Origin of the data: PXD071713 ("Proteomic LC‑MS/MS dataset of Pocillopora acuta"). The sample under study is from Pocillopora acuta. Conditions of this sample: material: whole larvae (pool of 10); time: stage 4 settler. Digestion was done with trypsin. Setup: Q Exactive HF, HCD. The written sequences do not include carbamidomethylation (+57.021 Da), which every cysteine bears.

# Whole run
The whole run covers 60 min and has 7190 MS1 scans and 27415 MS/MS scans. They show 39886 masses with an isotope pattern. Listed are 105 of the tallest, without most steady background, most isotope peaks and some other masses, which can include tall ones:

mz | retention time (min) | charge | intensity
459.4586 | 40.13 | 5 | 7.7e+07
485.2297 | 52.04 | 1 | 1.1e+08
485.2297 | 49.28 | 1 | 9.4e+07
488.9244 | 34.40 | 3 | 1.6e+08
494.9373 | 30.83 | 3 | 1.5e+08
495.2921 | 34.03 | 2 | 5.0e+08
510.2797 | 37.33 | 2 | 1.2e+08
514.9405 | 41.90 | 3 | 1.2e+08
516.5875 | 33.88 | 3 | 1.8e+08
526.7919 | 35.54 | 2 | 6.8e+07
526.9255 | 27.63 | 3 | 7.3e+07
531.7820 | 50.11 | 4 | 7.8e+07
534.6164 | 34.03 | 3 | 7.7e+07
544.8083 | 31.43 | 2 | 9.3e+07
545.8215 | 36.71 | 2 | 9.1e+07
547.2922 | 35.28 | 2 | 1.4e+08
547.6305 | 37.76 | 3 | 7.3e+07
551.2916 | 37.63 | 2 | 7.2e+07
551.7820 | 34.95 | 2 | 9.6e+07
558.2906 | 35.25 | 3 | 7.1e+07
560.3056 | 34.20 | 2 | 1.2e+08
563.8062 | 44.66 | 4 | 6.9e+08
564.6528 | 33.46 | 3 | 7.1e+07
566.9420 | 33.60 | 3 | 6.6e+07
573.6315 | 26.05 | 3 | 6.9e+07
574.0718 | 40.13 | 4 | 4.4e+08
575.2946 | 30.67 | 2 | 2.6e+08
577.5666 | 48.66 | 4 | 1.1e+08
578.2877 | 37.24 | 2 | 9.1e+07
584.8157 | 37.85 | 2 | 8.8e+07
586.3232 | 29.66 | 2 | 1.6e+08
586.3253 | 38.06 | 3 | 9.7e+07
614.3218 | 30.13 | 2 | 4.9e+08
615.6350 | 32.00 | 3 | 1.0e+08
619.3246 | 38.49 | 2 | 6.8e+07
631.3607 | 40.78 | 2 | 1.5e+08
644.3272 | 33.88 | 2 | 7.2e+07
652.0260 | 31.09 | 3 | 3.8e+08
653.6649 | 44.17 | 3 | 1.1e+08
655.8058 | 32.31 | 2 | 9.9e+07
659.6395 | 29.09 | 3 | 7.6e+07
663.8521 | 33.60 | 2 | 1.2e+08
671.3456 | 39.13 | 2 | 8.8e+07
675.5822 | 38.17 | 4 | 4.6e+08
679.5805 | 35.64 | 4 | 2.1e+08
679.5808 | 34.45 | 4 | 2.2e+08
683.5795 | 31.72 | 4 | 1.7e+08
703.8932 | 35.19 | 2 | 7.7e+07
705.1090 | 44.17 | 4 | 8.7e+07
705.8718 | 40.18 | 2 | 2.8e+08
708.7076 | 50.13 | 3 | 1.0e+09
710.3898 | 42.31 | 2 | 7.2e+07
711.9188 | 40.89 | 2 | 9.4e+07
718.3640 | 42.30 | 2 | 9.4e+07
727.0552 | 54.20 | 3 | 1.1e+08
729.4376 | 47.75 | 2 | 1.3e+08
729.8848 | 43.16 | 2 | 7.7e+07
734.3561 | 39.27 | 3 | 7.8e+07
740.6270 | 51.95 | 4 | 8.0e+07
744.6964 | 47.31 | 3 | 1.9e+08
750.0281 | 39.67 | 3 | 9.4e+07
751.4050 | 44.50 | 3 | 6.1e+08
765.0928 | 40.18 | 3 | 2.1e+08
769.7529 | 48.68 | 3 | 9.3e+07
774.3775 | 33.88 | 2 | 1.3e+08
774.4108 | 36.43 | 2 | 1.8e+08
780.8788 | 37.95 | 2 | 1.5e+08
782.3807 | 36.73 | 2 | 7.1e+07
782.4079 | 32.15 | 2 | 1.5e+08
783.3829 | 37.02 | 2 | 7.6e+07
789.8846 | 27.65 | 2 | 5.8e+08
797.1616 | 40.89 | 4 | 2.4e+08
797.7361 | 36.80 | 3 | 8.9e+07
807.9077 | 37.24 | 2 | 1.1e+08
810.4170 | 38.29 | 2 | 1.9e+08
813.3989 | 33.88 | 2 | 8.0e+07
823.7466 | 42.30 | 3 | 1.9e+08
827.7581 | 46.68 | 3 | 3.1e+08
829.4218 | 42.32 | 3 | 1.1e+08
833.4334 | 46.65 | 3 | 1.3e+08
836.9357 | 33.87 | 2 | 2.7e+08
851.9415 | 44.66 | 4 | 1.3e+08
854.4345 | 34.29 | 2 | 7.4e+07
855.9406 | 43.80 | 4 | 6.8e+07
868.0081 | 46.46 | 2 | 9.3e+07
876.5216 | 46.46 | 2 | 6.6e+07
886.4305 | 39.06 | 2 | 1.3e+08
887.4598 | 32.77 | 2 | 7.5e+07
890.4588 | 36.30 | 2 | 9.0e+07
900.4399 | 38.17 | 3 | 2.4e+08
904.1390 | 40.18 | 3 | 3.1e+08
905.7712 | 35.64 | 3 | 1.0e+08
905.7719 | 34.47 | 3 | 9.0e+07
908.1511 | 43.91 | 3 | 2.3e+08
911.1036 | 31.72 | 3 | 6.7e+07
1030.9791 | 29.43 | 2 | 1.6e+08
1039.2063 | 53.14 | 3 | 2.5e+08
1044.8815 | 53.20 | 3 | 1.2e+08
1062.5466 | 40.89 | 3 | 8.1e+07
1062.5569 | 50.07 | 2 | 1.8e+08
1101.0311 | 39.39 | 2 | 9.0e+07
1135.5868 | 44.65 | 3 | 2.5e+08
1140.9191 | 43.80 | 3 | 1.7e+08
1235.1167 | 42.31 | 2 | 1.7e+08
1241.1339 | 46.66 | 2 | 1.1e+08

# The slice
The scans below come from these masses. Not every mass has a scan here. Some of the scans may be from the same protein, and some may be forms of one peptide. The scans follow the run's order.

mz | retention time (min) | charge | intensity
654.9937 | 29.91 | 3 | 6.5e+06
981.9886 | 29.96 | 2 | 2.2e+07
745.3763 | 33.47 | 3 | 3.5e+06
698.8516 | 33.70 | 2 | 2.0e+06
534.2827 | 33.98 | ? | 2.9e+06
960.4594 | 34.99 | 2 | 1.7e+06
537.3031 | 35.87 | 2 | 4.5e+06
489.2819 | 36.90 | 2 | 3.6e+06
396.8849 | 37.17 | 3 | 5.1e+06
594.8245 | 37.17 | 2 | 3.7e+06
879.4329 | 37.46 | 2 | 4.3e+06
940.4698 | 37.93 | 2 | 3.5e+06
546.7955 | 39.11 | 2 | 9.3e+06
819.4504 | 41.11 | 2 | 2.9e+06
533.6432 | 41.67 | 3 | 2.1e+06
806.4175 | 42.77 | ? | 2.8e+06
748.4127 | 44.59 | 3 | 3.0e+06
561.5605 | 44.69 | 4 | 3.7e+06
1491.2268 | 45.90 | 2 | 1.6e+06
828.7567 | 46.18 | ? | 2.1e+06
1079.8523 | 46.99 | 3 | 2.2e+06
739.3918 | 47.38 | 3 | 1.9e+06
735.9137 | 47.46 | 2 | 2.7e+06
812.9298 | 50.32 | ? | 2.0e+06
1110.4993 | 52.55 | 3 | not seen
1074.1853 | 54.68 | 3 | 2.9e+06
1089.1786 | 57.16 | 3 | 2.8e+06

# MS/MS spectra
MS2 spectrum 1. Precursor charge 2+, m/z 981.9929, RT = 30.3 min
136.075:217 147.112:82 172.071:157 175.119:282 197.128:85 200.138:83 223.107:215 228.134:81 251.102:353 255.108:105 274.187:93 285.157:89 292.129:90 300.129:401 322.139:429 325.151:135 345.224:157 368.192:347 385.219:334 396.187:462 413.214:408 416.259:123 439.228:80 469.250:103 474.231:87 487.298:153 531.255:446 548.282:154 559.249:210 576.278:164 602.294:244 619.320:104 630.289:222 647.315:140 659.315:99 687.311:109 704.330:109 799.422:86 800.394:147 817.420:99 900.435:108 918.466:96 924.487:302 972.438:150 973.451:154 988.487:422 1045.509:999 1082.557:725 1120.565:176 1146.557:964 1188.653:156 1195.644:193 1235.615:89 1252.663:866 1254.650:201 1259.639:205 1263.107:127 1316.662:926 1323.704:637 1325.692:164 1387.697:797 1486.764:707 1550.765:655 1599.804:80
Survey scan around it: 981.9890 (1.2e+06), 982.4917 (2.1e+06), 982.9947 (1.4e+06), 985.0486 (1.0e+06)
Fragment matches:
175.119 y1
274.187 y2
687.311 b6-NH3
704.330 b6
800.394 b7-NH3
817.420 b7
988.487 b9
1146.557 y10
1259.639 y11
Likeliest peptide: RSPEFSLNGNRQESSVR (prob. 90%)
Protein: CAP-Gly domain-containing protein (pdam_00010105, A0A3M6V2N2, Pocillopora damicornis)

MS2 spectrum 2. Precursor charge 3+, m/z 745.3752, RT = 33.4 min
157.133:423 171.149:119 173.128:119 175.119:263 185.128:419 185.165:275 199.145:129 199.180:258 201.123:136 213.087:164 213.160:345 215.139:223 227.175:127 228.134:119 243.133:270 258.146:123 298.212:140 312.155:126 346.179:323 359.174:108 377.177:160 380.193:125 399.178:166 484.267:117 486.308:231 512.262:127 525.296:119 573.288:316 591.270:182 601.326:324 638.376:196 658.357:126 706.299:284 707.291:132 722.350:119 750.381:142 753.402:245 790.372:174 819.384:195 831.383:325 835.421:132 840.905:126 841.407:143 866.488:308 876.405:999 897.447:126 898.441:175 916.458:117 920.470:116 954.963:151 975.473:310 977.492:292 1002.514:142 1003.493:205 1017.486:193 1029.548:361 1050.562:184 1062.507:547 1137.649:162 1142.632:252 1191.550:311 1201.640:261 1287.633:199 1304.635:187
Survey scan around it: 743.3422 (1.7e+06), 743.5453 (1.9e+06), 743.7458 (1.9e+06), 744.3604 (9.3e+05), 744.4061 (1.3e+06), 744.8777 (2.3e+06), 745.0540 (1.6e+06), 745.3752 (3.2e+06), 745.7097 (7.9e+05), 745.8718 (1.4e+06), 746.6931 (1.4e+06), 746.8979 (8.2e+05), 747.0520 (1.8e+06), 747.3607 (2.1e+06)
Fragment matches:
173.128 a2
175.119 y1
201.123 b2
258.146 b3
486.308 y4
601.326 y5
658.357 y6
819.384 b8
1017.486 y19^2
1287.633 y12
Likeliest peptide: ISGDAVFEKPEAANFGDPLTR (prob. 90%)
Protein: glutamate carboxypeptidase II (PMEA_00011393, A0AAU9WT68, Pocillopora meandrina)

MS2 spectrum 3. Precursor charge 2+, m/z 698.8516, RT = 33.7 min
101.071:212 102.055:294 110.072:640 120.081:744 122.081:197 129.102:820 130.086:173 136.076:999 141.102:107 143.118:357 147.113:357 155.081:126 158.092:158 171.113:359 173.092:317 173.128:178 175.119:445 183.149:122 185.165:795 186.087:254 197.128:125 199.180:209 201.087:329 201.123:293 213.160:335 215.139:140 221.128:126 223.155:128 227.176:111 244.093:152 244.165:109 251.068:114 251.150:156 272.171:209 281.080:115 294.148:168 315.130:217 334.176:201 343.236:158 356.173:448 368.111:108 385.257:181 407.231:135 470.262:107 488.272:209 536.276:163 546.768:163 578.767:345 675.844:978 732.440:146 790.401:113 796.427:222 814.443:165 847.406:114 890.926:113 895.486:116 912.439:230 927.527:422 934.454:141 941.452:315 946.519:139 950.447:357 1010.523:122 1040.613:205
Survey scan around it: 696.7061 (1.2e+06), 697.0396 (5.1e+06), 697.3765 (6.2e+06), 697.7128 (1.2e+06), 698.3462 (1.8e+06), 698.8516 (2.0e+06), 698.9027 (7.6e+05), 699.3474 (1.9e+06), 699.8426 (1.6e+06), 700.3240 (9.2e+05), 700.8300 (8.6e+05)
Fragment matches:
102.055 imm E
120.081 imm F
129.102 y1-H2O
130.086 y1-NH3
147.113 y1
173.092 a2
201.087 b2
294.148 y2
315.130 b3
343.236 y3-CH4SO
407.231 y3
536.276 y4
796.427 y6
946.519 y8-CH4SO
1010.523 y8
Likeliest peptide: AENADVFIELM(+15.99)K as its M+1 isotope (prob. 98%)
Protein: Uncharacterized protein (pdam_00012808, A0A3M6T7X9, Pocillopora damicornis)

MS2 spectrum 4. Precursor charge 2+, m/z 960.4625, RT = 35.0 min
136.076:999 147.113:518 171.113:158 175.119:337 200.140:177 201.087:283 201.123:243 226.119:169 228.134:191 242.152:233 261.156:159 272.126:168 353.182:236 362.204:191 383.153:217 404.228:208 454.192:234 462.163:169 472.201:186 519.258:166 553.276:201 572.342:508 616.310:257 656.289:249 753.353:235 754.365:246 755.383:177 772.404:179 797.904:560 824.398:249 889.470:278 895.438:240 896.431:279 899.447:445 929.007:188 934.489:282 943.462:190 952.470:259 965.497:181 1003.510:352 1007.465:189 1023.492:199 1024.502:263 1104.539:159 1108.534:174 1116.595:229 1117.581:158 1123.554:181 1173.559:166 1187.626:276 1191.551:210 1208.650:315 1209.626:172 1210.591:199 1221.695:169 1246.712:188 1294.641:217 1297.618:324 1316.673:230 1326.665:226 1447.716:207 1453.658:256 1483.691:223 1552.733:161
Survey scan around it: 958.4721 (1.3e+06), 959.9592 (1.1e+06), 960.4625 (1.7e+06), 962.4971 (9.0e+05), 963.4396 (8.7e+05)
Fragment matches:
147.113 y1
201.087 b2
272.126 int(AEA)
383.153 b4-H2O
454.192 b5-H2O
472.201 b5
889.470 y8
895.438 y17^2
1003.510 y9
1116.595 y10
1187.626 y11
1316.673 y12
1447.716 y13
Likeliest peptide: EAEAAMEALNGSDLLEQK as its M+1 isotope (prob. 98%)
Protein: RNA-binding protein 8A (pdam_00015009, A0A3M6T5I0, Pocillopora damicornis)

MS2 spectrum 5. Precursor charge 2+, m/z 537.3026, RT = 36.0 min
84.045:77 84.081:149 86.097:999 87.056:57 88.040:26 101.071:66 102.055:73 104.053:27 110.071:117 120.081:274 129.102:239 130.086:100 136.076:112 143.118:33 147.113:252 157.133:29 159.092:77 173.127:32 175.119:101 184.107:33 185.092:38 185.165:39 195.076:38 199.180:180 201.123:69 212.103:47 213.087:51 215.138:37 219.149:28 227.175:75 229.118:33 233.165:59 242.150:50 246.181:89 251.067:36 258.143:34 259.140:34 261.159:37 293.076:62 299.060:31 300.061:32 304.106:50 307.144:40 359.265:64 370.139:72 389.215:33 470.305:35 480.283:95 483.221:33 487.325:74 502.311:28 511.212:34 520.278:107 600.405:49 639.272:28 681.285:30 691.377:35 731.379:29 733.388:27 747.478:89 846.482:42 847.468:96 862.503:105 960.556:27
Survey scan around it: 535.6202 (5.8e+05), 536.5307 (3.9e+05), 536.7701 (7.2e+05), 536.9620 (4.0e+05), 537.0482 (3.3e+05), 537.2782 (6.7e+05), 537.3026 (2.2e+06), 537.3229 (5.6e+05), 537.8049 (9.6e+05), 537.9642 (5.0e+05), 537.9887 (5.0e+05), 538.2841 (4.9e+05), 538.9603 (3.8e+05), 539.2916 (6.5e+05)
Fragment matches:
84.045 imm Q-NH3
84.081 imm K-NH3
86.097 imm L/I
87.056 a1
88.040 imm D
101.071 imm Q
120.081 imm F
129.102 y1-H2O
130.086 y1-NH3
147.113 y1
184.107 a2
185.092 int(PD-CO)
195.076 b2-NH3
212.103 b2
213.087 int(PD)
233.165 int(FL-CO)
242.150 int(LQ)
246.181 y2
261.159 int(FL)
359.265 y3
389.215 int(FLQ)
480.283 y8^2
487.325 y4
600.405 y5
747.478 y6
862.503 y7
Likeliest peptide: NPDFLQIVK (prob. 99%)
Protein: L-tyrosine decarboxylase (pdam_00012806, A0A3M6T825, Pocillopora damicornis)

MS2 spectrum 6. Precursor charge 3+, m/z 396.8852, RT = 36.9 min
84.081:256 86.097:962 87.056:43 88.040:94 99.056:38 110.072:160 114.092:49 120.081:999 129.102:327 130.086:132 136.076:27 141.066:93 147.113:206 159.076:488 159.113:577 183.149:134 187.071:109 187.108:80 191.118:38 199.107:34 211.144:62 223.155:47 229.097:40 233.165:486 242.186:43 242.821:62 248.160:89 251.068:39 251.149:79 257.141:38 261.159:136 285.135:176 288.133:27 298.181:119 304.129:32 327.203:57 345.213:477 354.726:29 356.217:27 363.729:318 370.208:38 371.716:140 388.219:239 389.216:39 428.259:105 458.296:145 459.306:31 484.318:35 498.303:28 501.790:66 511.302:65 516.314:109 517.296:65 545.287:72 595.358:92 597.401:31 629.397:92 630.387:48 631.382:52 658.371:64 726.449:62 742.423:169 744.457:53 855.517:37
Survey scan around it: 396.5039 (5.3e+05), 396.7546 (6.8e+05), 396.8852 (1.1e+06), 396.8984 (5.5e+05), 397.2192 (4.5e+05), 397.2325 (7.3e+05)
Fragment matches:
84.081 imm K-NH3
86.097 imm L/I
88.040 a1
110.072 imm H
120.081 imm F
129.102 y1-H2O
130.086 y1-NH3
147.113 y1
159.076 a2
183.149 int(IP-CO)
187.071 b2
199.107 int(PT)
211.144 int(IP)
223.155 int(HI-CO)
233.165 int(FL-CO)
248.160 y2
251.149 int(HI)
257.141 int(FH-CO)
261.159 int(FL)
285.135 int(FH)
298.181 y5^2
327.203 y3-H2O
345.213 y3
371.716 y6^2
428.259 y7^2
458.296 y4
501.790 y8^2
511.302 int(LFHI)
545.287 int(FLFH)
595.358 y5
742.423 y6
Likeliest peptide: DAFLFHIPTK (prob. 99%)
Protein: L-tyrosine decarboxylase (pdam_00012806, A0A3M6T825, Pocillopora damicornis)

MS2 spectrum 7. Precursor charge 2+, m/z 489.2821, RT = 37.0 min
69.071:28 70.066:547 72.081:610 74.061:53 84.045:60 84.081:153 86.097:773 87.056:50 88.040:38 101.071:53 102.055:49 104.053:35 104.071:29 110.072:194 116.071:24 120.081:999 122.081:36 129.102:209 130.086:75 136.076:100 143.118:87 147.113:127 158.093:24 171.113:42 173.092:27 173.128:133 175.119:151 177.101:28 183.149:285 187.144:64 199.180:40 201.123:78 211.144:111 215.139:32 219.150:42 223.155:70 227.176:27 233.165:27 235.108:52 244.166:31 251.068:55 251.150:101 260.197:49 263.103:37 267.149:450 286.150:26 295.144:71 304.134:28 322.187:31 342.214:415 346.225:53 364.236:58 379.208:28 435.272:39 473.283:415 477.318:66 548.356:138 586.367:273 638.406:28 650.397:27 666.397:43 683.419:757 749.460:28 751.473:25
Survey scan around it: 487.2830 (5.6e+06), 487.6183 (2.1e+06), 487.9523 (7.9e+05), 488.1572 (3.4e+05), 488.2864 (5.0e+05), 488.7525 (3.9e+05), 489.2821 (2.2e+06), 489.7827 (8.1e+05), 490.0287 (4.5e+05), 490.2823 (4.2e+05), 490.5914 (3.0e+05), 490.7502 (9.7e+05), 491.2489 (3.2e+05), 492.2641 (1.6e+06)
Fragment matches:
70.066 imm P
84.045 imm Q-NH3
86.097 imm L/I
101.071 imm Q
120.081 imm F
143.118 int(LG-CO)
158.093 y1-NH3
171.113 int(LG)
175.119 y1
183.149 int(PL-CO)
211.144 int(PL)
267.149 a2
286.150 y2-NH3
295.144 b2
342.214 y6^2
473.283 y4
586.367 y5
666.397 y6-NH3
683.419 y6
Likeliest peptide: FFPLGLQR (prob. 98%)
Protein: L-tyrosine decarboxylase (pdam_00012806, A0A3M6T825, Pocillopora damicornis)

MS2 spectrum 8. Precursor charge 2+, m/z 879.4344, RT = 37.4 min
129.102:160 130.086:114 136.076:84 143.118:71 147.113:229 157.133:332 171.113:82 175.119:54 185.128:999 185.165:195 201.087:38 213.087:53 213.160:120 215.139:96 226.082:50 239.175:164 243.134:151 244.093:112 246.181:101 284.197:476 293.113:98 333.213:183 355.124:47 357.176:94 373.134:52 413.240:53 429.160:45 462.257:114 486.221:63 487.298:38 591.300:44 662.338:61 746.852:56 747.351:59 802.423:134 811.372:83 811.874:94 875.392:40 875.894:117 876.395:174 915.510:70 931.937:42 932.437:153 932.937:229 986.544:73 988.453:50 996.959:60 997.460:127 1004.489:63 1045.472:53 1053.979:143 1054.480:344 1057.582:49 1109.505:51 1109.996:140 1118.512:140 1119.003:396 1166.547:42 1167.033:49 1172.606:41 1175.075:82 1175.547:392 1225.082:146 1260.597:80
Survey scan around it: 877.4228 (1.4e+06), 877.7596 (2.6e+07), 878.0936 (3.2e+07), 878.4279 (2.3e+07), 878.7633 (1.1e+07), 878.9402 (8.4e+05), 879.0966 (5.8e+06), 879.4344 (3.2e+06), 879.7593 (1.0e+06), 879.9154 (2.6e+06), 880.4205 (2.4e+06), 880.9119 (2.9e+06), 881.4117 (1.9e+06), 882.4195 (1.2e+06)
Fragment matches:
129.102 y1-H2O
130.086 y1-NH3
136.076 imm Y
147.113 y1
293.113 b2
662.338 y6
1004.489 y10
Likeliest peptide: YEITFVGIDGEEVASK as its M+1 isotope (prob. 50%)
Protein: L-tyrosine decarboxylase (pdam_00012806, A0A3M6T825, Pocillopora damicornis), if the peptide is right

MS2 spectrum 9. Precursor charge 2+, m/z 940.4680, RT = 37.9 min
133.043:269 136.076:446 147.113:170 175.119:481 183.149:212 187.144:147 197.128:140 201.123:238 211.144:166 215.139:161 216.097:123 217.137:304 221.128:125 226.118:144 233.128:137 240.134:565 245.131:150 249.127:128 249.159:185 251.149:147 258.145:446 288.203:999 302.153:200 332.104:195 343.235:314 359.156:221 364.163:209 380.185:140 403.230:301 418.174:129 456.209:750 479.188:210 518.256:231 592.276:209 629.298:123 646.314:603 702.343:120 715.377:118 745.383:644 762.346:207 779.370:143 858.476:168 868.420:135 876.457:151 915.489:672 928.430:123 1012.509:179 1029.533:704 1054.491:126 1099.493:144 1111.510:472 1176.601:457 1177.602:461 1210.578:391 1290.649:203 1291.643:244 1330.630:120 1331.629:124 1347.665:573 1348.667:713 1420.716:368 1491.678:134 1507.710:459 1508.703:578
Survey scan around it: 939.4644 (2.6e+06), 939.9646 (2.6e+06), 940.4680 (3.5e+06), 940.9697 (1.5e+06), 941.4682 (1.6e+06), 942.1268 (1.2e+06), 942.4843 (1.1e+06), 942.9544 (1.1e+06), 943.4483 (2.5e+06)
Fragment matches:
133.043 imm C(cam)
136.076 imm Y
147.113 y1
216.097 int(GAS)
217.137 a2
245.131 b2
302.153 b3
364.163 y3
479.188 y4
592.276 y5
702.343 y13-NH3^2
868.420 y7
1012.509 b11
1054.491 y9
1111.510 y10
1210.578 y11
1420.716 y13
Likeliest peptide: MIGASPIVGGEYIIDCGK (prob. 99%)
Protein: Peptidase A1 domain-containing protein (pdam_00020834, A0A3M6TH93, Pocillopora damicornis)

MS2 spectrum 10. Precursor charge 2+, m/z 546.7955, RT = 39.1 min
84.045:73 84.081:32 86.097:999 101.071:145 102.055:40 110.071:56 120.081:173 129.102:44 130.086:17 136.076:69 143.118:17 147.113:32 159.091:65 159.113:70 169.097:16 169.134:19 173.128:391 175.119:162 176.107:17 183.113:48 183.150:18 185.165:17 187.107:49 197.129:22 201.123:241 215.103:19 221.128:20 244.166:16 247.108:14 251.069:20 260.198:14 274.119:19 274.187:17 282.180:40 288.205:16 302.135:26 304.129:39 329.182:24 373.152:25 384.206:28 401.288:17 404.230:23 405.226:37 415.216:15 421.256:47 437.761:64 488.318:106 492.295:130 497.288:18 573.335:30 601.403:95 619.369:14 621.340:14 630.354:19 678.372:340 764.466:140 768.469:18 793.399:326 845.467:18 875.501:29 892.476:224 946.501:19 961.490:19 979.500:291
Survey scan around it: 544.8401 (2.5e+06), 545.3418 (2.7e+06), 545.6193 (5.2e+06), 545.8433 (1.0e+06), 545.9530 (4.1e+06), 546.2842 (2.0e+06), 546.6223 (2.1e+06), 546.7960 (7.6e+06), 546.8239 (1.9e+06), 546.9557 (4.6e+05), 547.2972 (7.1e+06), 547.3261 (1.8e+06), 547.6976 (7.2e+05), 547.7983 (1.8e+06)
Fragment matches:
86.097 imm L/I
120.081 imm F
159.091 imm W
159.113 int(SV-CO)
169.097 int(SV-H2O)
173.128 a2
175.119 y1
183.113 b2-H2O
187.107 int(SV)
201.123 b2
215.103 int(VD)
274.187 y2
282.180 b3-H2O
302.135 int(SVD)
373.152 int(DWA)
404.230 y3-NH3
415.216 b4
421.256 y3
492.295 y4
678.372 y5
793.399 y6
961.490 y8-H2O
979.500 y8
Likeliest peptide: ISVDWAFVR (prob. 99%)
Protein: RNA-binding protein 8A (pdam_00015009, A0A3M6T5I0, Pocillopora damicornis)

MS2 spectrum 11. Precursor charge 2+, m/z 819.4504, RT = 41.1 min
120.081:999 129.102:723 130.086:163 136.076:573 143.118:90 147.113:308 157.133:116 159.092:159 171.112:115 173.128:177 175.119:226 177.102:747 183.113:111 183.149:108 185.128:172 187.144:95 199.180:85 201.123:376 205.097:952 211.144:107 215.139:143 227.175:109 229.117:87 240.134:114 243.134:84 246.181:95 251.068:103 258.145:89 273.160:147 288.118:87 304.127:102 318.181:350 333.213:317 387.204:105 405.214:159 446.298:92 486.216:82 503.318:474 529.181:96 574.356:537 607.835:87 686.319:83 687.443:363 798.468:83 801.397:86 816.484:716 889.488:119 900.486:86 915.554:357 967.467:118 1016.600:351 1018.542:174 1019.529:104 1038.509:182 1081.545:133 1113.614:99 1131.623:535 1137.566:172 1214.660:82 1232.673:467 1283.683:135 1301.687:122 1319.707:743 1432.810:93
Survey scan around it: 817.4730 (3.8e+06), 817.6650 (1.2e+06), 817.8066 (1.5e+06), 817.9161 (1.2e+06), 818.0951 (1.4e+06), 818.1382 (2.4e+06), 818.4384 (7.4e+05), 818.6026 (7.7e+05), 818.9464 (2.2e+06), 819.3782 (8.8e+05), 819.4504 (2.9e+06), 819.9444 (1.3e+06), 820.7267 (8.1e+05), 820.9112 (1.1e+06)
Fragment matches:
120.081 imm F
129.102 y1-H2O
130.086 y1-NH3
143.118 int(GL-CO)
147.113 y1
157.133 int(IA-CO)
171.112 int(GL)
173.128 int(LS-CO)
177.102 a2
183.113 int(LS-H2O)
185.128 int(IA)
201.123 int(LS)
205.097 b2
215.139 int(EI-CO)
229.117 int(VE)
240.134 int(GLS-H2O)
243.134 int(EI)
246.181 y2
258.145 int(GLS)
318.181 b3
333.213 y3
387.204 b4-H2O
405.214 b4
446.298 y4
503.318 y5
574.356 y6
607.835 y12-H2O^2
687.443 y7
798.468 y8-H2O
816.484 y8
915.554 y9
1016.600 y10
1113.614 y11-H2O
1131.623 y11
1214.660 y12-H2O
1232.673 y12
1301.687 y13-H2O
1319.707 y13
Likeliest peptide: GFLSTDTVEIAGLSVK as its M+1 isotope (prob. 99%)
Protein: Peptidase A1 domain-containing protein (pdam_00020834, A0A3M6TH93, Pocillopora damicornis)

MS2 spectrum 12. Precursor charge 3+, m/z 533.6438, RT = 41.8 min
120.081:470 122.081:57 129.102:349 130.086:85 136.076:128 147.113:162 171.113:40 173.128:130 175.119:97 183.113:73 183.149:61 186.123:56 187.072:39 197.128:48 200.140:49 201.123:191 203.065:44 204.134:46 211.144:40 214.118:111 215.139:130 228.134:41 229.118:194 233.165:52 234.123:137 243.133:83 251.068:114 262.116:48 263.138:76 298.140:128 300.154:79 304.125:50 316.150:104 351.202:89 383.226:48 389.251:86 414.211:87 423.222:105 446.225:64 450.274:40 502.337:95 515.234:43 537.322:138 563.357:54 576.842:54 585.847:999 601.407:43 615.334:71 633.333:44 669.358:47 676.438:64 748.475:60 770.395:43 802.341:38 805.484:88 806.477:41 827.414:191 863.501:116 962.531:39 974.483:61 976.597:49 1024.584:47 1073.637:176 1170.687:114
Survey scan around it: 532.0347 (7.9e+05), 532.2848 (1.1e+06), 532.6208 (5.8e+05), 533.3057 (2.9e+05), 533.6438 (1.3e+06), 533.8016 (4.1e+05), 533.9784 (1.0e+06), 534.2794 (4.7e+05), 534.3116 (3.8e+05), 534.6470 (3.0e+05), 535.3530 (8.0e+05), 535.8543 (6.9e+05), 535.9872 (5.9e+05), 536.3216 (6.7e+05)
Fragment matches:
120.081 imm F
129.102 y1-H2O
130.086 y1-NH3
147.113 y1
171.113 int(LG)
183.149 int(LP-CO)
186.123 int(GK)
201.123 a2
203.065 int(DS)
211.144 int(LP)
228.134 int(LGG)
229.118 b2
298.140 b3-H2O
316.150 b3
389.251 y4
423.222 int(PPID)
502.337 y5
537.322 y10^2
576.842 y11-H2O^2
585.847 y11^2
601.407 y6
669.358 int(PPIDFV)
748.475 y7
863.501 y8
976.597 y9
1073.637 y10
1170.687 y11
Likeliest peptide: IDSLPPIDFVLGGKK (prob. 99%)
Protein: Peptidase A1 domain-containing protein (pdam_00020834, A0A3M6TH93, Pocillopora damicornis)

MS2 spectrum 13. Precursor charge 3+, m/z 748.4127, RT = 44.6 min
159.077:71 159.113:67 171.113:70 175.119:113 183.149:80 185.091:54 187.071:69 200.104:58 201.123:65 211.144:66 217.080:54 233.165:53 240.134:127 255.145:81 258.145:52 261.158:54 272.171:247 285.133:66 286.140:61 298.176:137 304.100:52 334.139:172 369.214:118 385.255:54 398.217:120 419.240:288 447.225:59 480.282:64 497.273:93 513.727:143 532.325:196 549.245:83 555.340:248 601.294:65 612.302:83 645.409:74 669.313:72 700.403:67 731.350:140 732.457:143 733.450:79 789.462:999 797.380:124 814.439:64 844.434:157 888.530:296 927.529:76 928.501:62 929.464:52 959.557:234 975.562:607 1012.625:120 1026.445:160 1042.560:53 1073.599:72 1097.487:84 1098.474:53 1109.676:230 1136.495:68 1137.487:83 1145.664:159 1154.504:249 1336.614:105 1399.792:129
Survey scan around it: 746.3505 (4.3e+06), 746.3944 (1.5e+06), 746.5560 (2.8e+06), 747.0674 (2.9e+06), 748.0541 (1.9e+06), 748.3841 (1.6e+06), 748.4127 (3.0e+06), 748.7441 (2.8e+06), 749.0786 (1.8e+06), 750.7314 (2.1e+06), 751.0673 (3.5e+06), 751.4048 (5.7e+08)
Fragment matches:
159.077 a2
187.071 b2
334.139 b3
447.225 b4
480.282 y8^2
700.403 y12^2
731.350 b6
844.434 b7
959.557 y8
1073.599 y9
1399.792 y12
Likeliest peptide: DAFLFHIPTKNPDFLQIVK (prob. 90%)
Protein: L-tyrosine decarboxylase (pdam_00012806, A0A3M6T825, Pocillopora damicornis)

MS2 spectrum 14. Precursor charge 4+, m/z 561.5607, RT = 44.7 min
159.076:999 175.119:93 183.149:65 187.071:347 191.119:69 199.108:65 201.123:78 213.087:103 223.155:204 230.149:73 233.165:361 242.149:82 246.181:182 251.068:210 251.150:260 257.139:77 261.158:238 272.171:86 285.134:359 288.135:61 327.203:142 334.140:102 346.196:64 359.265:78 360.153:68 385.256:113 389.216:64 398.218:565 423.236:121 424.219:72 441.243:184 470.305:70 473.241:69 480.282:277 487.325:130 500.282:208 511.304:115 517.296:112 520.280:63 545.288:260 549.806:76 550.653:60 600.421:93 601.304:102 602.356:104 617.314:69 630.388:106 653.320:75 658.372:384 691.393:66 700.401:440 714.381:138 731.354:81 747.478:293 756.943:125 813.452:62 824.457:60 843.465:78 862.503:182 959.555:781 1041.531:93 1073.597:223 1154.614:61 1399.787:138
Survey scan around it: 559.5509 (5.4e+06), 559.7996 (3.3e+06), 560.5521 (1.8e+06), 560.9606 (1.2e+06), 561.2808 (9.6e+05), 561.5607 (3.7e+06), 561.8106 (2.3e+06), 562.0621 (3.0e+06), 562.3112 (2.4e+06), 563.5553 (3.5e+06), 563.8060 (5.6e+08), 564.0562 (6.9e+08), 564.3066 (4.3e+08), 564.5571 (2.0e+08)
The same neutral mass as scan 13, in a different charge state and at about the same time. Shared peaks include that scan's b2, b3, b6, y8, y8^2, y9, y12 and y12^2.
Fragment matches:
159.076 a2
187.071 b2
199.108 int(PT)
213.087 int(PD)
223.155 int(HI-CO)
230.149 int(TK)
233.165 int(FL-CO)
242.149 int(LQ)
246.181 y2
251.150 int(HI)
257.139 int(FH-CO)
261.158 int(FL)
285.134 int(FH)
327.203 int(PTK)
334.140 b3
359.265 y3
360.153 int(PDF)
389.216 int(FLQ)
398.218 int(LFH)
441.243 int(PTKN)
473.241 int(PDFL)
480.282 y8^2
487.325 y4
511.304 int(LFHI)
545.288 int(FLFH)
550.653 y14^3
691.393 y12-H2O^2
700.401 y12^2
714.381 int(PDFLQI)
731.354 b6
747.478 y6
756.943 y13^2
862.503 y7
959.555 y8
1073.597 y9
1399.787 y12
Likeliest peptide: DAFLFHIPTKNPDFLQIVK (prob. 99%)
Protein: L-tyrosine decarboxylase (pdam_00012806, A0A3M6T825, Pocillopora damicornis)

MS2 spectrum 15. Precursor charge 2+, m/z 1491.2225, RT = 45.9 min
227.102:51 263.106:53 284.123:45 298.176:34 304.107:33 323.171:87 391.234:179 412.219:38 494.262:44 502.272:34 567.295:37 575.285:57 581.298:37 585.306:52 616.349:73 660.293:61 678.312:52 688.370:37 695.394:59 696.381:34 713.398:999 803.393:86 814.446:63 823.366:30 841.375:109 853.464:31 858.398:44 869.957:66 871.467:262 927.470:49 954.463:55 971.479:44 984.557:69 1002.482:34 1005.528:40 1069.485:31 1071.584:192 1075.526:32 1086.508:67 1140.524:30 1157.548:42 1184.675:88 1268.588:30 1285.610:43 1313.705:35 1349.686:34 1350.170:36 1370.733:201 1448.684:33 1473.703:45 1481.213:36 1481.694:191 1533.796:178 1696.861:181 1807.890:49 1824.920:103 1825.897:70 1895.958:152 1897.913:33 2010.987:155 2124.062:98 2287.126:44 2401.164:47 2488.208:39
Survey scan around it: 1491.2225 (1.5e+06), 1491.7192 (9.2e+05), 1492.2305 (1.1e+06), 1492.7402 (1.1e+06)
Fragment matches:
227.102 int(PE)
284.123 b3
298.176 int(PLS)
323.171 int(PPQ)
391.234 y3
412.219 int(PLSN)
494.262 b5
502.272 y4-NH3
567.295 int(PPQPF)
575.285 int(PLSNY)
581.298 b6
616.349 y5
678.312 b7-NH3
688.370 int(PLSNYL)
696.381 y6-NH3
713.398 y6
814.446 y7
841.375 b8-NH3
853.464 y8-H2O
858.398 b8
871.467 y8
954.463 b9-NH3
971.479 b9
984.557 y9
1069.485 b10-NH3
1071.584 y10
1086.508 b10
1140.524 b11-NH3
1157.548 b11
1184.675 y11
1268.588 b12-NH3
1285.610 b12
1313.705 y12
1349.686 y24^2
1370.733 y13
1448.684 b13
1533.796 y14
1696.861 y15
1807.890 y16-NH3
1824.920 y16
1895.958 y17
2010.987 y18
2124.062 y19
2287.126 y20
2401.164 y21
2488.208 y22
Likeliest peptide: GPEPLSNYLDAQYYGEISIGTPPQPFK (prob. 99%)
Protein: Peptidase A1 domain-containing protein (pdam_00020834, A0A3M6TH93, Pocillopora damicornis)

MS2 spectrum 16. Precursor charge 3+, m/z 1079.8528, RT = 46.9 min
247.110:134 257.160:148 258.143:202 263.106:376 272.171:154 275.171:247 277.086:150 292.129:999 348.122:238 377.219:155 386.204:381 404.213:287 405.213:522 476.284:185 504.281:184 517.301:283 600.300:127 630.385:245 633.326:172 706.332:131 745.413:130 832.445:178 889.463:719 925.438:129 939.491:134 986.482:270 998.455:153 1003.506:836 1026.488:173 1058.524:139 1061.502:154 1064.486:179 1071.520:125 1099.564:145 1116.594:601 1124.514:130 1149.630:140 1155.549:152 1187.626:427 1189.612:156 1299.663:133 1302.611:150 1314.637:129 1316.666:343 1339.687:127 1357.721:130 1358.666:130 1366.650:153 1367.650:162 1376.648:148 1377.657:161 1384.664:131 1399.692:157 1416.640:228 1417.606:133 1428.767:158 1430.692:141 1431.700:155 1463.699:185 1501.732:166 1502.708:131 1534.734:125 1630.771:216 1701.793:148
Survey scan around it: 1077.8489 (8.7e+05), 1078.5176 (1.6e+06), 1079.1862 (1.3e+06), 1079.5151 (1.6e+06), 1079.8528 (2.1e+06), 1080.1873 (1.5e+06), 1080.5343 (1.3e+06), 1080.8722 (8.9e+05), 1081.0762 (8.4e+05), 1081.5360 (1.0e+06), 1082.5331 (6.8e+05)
Fragment matches:
257.160 y2-H2O
258.143 y2-NH3
275.171 y2
277.086 int(M(+15.99)E)
292.129 b3
348.122 int(AM(+15.99)E)
377.219 a4
386.204 y3-H2O
404.213 y3
405.213 b4
476.284 a5
504.281 b5
517.301 y4
630.385 y5
633.326 b6
745.413 y6
832.445 y7
889.463 y8
925.438 b8
986.482 y9-NH3
1003.506 y9
1026.488 b9
1099.564 y10-NH3
1116.594 y10
1155.549 b10-H2O
1187.626 y11
1299.663 y12-NH3
1316.666 y12
1366.650 y24^2
1416.640 b26^2
1430.692 b12
1431.700 b12+i
1463.699 y13
1501.732 b13
1534.734 y14
1630.771 b14
1701.793 b15
Likeliest peptide: GYALVEYETFKEAEAAM(+15.99)EALNGSDLLEQK as its M+2 isotope (prob. 99%)
Protein: RNA-binding protein 8A (pdam_00015009, A0A3M6T5I0, Pocillopora damicornis)

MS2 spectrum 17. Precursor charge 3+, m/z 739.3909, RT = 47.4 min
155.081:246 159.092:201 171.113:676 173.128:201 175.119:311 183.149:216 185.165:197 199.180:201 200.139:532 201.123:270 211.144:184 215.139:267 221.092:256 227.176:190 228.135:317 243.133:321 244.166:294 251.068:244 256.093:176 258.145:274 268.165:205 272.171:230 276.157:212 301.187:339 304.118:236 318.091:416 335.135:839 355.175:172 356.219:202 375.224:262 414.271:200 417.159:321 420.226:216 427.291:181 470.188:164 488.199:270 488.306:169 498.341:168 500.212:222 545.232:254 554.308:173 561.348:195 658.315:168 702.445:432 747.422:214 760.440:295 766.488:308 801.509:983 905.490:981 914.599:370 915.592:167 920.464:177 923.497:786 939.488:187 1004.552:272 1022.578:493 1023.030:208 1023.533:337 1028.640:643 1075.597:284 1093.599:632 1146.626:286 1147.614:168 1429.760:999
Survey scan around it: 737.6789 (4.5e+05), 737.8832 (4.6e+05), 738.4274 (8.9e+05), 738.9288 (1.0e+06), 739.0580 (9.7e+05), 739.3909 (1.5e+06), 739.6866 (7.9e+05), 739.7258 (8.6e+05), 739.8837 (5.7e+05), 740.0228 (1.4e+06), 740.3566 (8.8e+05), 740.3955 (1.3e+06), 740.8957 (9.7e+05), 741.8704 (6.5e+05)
Fragment matches:
159.092 imm W
171.113 b2
228.135 int(AVG)
244.166 y2
258.145 b3
268.165 int(LGP)
301.187 y3
318.091 int(SDD)
355.175 int(PWA)
414.271 y4
417.159 int(VSDD)
470.188 b5-H2O
488.199 b5
747.422 y6
905.490 y8
1004.552 y9
1023.030 y19^2
1023.533 y19^2+i
1075.597 y10
1146.626 y11
1429.760 y13
Likeliest peptide: AVSDDVAKPWAAVGTWFLGPK as its M+1 isotope (prob. 99%)
Protein: Uncharacterized protein (pdam_00012808, A0A3M6T7X9, Pocillopora damicornis)

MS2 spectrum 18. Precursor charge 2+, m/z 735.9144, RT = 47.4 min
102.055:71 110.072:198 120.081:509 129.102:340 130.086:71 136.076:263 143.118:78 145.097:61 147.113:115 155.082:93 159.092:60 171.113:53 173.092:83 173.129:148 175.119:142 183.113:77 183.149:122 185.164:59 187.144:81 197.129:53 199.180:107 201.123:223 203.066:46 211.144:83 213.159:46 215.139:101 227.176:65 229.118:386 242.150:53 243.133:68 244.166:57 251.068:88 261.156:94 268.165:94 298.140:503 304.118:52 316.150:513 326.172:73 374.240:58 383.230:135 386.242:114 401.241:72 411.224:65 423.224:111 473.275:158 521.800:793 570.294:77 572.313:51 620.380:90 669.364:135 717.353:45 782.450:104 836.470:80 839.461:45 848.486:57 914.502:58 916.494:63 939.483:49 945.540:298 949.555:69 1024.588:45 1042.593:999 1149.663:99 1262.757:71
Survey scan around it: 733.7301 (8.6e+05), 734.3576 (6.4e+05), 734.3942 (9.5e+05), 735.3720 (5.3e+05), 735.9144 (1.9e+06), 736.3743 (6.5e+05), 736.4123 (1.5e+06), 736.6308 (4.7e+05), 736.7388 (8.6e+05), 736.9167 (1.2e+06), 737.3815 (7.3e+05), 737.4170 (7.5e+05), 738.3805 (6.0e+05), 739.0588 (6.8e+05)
Compared with scan 12, this peptide measures about 128.10 Da lighter. Shared peaks include scan 12's b2, b3 and y1. Moved by the same mass: scan 12's y4 to 261.156 (y3 here), y5 to 374.240 (y4 here), y7 to 620.380 (y6 here), y9 to 848.486 (y8 here), y10 to 945.540 (y9 here).
Fragment matches:
120.081 imm F
129.102 y1-H2O
130.086 y1-NH3
143.118 int(LG-CO)
147.113 y1
171.113 int(LG)
183.149 int(LP-CO)
185.164 int(VL-CO)
201.123 a2
203.066 int(DS)
211.144 int(LP)
213.159 int(VL)
229.118 b2
261.156 y3
298.140 b3-H2O
316.150 b3
326.172 int(PID)
374.240 y4
411.224 b4-H2O
423.224 int(PPID)
473.275 y9^2
521.800 y10^2
570.294 int(PPIDF)
620.380 y6
669.364 int(PPIDFV)
848.486 y8
945.540 y9
1024.588 y10-H2O
1042.593 y10
Likeliest peptide: IDSLPPIDFVLGGK (prob. 99%)
Protein: Peptidase A1 domain-containing protein (pdam_00020834, A0A3M6TH93, Pocillopora damicornis)

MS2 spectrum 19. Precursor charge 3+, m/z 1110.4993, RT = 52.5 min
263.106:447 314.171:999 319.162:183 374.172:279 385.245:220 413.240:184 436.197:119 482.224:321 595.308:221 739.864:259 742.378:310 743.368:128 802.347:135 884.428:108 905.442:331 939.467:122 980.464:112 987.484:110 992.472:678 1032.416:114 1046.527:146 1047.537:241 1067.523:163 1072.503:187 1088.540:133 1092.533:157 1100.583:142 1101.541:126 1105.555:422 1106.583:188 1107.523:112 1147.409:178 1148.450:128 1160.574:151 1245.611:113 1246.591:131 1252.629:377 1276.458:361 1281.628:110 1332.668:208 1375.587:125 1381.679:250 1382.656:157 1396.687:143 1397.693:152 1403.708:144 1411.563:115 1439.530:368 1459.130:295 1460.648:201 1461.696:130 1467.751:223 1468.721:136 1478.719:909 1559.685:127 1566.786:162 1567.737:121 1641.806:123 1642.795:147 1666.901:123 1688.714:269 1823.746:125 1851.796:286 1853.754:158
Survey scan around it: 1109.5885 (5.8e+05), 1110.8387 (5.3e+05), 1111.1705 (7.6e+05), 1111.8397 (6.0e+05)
Fragment matches:
314.171 b3
319.162 y3
374.172 int(PEF)
385.245 a4
413.240 b4
482.224 y4
595.308 y5
739.864 y12^2
742.378 y6
905.442 y7
992.472 y8
1067.523 b9
1088.540 y9-NH3
1105.555 y9
1252.629 y10
1381.679 y11
1459.130 y23^2
1461.696 y12-NH3
1478.719 y12
1559.685 b13
1641.806 y13
1642.795 y13+i
1688.714 b14
1851.796 b15
Likeliest peptide: VVDVPQYEHFDDDEYPEFLSYFLYGDK (prob. 99%)
Protein: L-tyrosine decarboxylase (pdam_00012806, A0A3M6T825, Pocillopora damicornis)

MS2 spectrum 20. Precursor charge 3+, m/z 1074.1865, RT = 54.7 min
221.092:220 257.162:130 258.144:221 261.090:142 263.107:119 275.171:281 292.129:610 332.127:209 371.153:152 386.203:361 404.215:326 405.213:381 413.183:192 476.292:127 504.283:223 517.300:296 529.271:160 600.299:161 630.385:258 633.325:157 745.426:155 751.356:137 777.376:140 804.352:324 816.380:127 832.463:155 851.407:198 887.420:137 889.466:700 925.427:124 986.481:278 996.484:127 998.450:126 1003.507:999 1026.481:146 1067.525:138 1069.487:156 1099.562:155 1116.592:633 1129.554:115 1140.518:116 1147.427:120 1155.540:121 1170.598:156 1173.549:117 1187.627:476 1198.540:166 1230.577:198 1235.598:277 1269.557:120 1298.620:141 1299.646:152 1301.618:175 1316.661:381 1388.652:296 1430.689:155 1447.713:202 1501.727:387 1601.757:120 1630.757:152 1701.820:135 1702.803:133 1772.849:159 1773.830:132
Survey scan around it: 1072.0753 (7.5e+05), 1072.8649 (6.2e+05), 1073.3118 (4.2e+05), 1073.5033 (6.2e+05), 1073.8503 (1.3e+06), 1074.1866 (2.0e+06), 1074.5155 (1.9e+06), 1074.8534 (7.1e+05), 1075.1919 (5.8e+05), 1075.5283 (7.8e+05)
Fragment matches:
221.092 b2
257.162 y2-H2O
258.144 y2-NH3
261.090 int(ME)
275.171 y2
292.129 b3
332.127 int(AME)
386.203 y3-H2O
404.215 y3
405.213 b4
504.283 b5
517.300 y4
630.385 y5
633.325 b6
851.407 b15^2
889.466 y8
925.427 b8
986.481 y9-NH3
1003.507 y9
1026.481 b9
1099.562 y10-NH3
1116.592 y10
1155.540 b10-H2O
1170.598 y11-NH3
1173.549 b10
1187.627 y11
1299.646 y12-NH3
1316.661 y12
1430.689 b12
1447.713 y13
1501.727 b13
1630.757 b14
1701.820 b15
1772.849 b16
Likeliest peptide: GYALVEYETFKEAEAAMEALNGSDLLEQK as its M+1 isotope (prob. 99%)
Protein: RNA-binding protein 8A (pdam_00015009, A0A3M6T5I0, Pocillopora damicornis)

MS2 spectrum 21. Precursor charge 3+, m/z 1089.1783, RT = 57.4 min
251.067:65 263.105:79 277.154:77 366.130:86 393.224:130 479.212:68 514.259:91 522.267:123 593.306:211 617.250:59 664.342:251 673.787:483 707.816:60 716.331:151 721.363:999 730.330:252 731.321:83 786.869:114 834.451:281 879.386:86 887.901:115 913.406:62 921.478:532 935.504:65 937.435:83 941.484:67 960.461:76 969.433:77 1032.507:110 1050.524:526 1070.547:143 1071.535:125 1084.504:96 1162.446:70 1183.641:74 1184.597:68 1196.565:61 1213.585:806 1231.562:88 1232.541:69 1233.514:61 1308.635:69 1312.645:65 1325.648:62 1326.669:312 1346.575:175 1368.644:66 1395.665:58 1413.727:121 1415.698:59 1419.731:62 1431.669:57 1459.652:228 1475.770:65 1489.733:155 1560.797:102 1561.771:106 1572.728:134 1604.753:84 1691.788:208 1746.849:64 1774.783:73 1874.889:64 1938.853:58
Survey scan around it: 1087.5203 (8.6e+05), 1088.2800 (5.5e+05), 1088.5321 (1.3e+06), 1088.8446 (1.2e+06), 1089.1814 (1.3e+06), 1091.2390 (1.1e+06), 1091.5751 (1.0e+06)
Fragment matches:
277.154 int(YL)
366.130 int(SDY)
393.224 y3
479.212 int(LSDY)
522.267 y4
593.306 y5
664.342 y6
673.787 b12^2
721.363 y7
730.330 b13^2
786.869 b14^2
834.451 y8
879.386 b16-NH3^2
887.901 b16^2
921.478 y9
937.435 b9
969.433 b17^2
1032.507 y10-H2O
1050.524 y10
1084.504 b10
1196.565 y11-NH3
1213.585 y11
1326.669 y12
1346.575 b12
1459.652 b13
1489.733 y13
1572.728 b14
1604.753 y14
1691.788 y15
1774.783 b16
Likeliest peptide: LAGLENHSDFM(+15.99)DLLSDYLYESIGAAEFAR as its M+2 isotope (prob. 99%)
Protein: L-tyrosine decarboxylase (pdam_00012806, A0A3M6T825, Pocillopora damicornis)

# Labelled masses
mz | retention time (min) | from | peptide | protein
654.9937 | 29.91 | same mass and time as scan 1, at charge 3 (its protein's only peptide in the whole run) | RSPEFSLNGNRQESSVR | CAP-Gly domain-containing protein (A0A3M6V2N2) (rests on one peptide)
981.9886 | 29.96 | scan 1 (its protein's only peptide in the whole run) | RSPEFSLNGNRQESSVR | CAP-Gly domain-containing protein (A0A3M6V2N2) (rests on one peptide)
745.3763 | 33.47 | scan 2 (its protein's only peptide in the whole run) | ISGDAVFEKPEAANFGDPLTR | glutamate carboxypeptidase II (A0AAU9WT68) (rests on one peptide)
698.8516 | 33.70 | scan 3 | AENADVFIELM(+15.99)K as its M+1 isotope | Uncharacterized protein (A0A3M6T7X9)
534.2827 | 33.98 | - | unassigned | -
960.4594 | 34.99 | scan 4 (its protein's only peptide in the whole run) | EAEAAMEALNGSDLLEQK as its M+1 isotope | RNA-binding protein 8A (A0A3M6T5I0) (rests on one peptide)
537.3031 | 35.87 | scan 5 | NPDFLQIVK | L-tyrosine decarboxylase (A0A3M6T825)
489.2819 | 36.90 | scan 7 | FFPLGLQR | L-tyrosine decarboxylase (A0A3M6T825)
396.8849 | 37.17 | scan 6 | DAFLFHIPTK | L-tyrosine decarboxylase (A0A3M6T825)
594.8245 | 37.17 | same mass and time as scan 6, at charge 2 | DAFLFHIPTK | L-tyrosine decarboxylase (A0A3M6T825)
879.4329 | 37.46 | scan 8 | YEITFVGIDGEEVASK as its M+1 isotope (uncertain) | L-tyrosine decarboxylase (A0A3M6T825), if the peptide is right
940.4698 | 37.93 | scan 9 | MIGASPIVGGEYIIDCGK | Peptidase A1 domain-containing protein (A0A3M6TH93)
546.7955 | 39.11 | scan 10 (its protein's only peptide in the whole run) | ISVDWAFVR | RNA-binding protein 8A (A0A3M6T5I0) (rests on one peptide)
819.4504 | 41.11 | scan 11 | GFLSTDTVEIAGLSVK as its M+1 isotope | Peptidase A1 domain-containing protein (A0A3M6TH93)
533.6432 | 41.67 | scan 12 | IDSLPPIDFVLGGKK | Peptidase A1 domain-containing protein (A0A3M6TH93)
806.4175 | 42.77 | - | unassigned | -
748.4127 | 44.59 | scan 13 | DAFLFHIPTKNPDFLQIVK | L-tyrosine decarboxylase (A0A3M6T825)
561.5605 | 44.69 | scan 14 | DAFLFHIPTKNPDFLQIVK | L-tyrosine decarboxylase (A0A3M6T825)
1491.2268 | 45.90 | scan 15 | GPEPLSNYLDAQYYGEISIGTPPQPFK | Peptidase A1 domain-containing protein (A0A3M6TH93)
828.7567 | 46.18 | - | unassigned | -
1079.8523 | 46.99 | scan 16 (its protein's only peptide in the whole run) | GYALVEYETFKEAEAAM(+15.99)EALNGSDLLEQK as its M+2 isotope | RNA-binding protein 8A (A0A3M6T5I0) (rests on one peptide)
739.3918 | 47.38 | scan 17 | AVSDDVAKPWAAVGTWFLGPK as its M+1 isotope | Uncharacterized protein (A0A3M6T7X9)
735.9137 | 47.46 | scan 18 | IDSLPPIDFVLGGK | Peptidase A1 domain-containing protein (A0A3M6TH93)
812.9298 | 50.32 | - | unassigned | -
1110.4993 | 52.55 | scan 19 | VVDVPQYEHFDDDEYPEFLSYFLYGDK | L-tyrosine decarboxylase (A0A3M6T825)
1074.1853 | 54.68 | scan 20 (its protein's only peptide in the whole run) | GYALVEYETFKEAEAAMEALNGSDLLEQK as its M+1 isotope | RNA-binding protein 8A (A0A3M6T5I0) (rests on one peptide)
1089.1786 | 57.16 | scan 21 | LAGLENHSDFM(+15.99)DLLSDYLYESIGAAEFAR as its M+2 isotope | L-tyrosine decarboxylase (A0A3M6T825)

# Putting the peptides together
- Scans 3 and 17: 2 peptides of Uncharacterized protein (pdam_00012808, A0A3M6T7X9, Pocillopora damicornis). These scans cover residues 237-269 of its 735 residues.
- Scans 4, 10, 16 and 20: 3 peptides of RNA-binding protein 8A (pdam_00015009, A0A3M6T5I0, Pocillopora damicornis). These scans cover residues 114-151 of its 168 residues.
- Scans 5, 6, 7, 13, 14, 19 and 21: 6 peptides of L-tyrosine decarboxylase (pdam_00012806, A0A3M6T825, Pocillopora damicornis). These scans cover residues 215-222, 275-303, 842-868 and 870-888 of its 968 residues. Scan 8 may belong here too.
- Scans 9, 11, 12, 15 and 18: 5 peptides of Peptidase A1 domain-containing protein (pdam_00020834, A0A3M6TH93, Pocillopora damicornis). These scans cover residues 62-88, 144-159 and 298-330 of its 392 residues.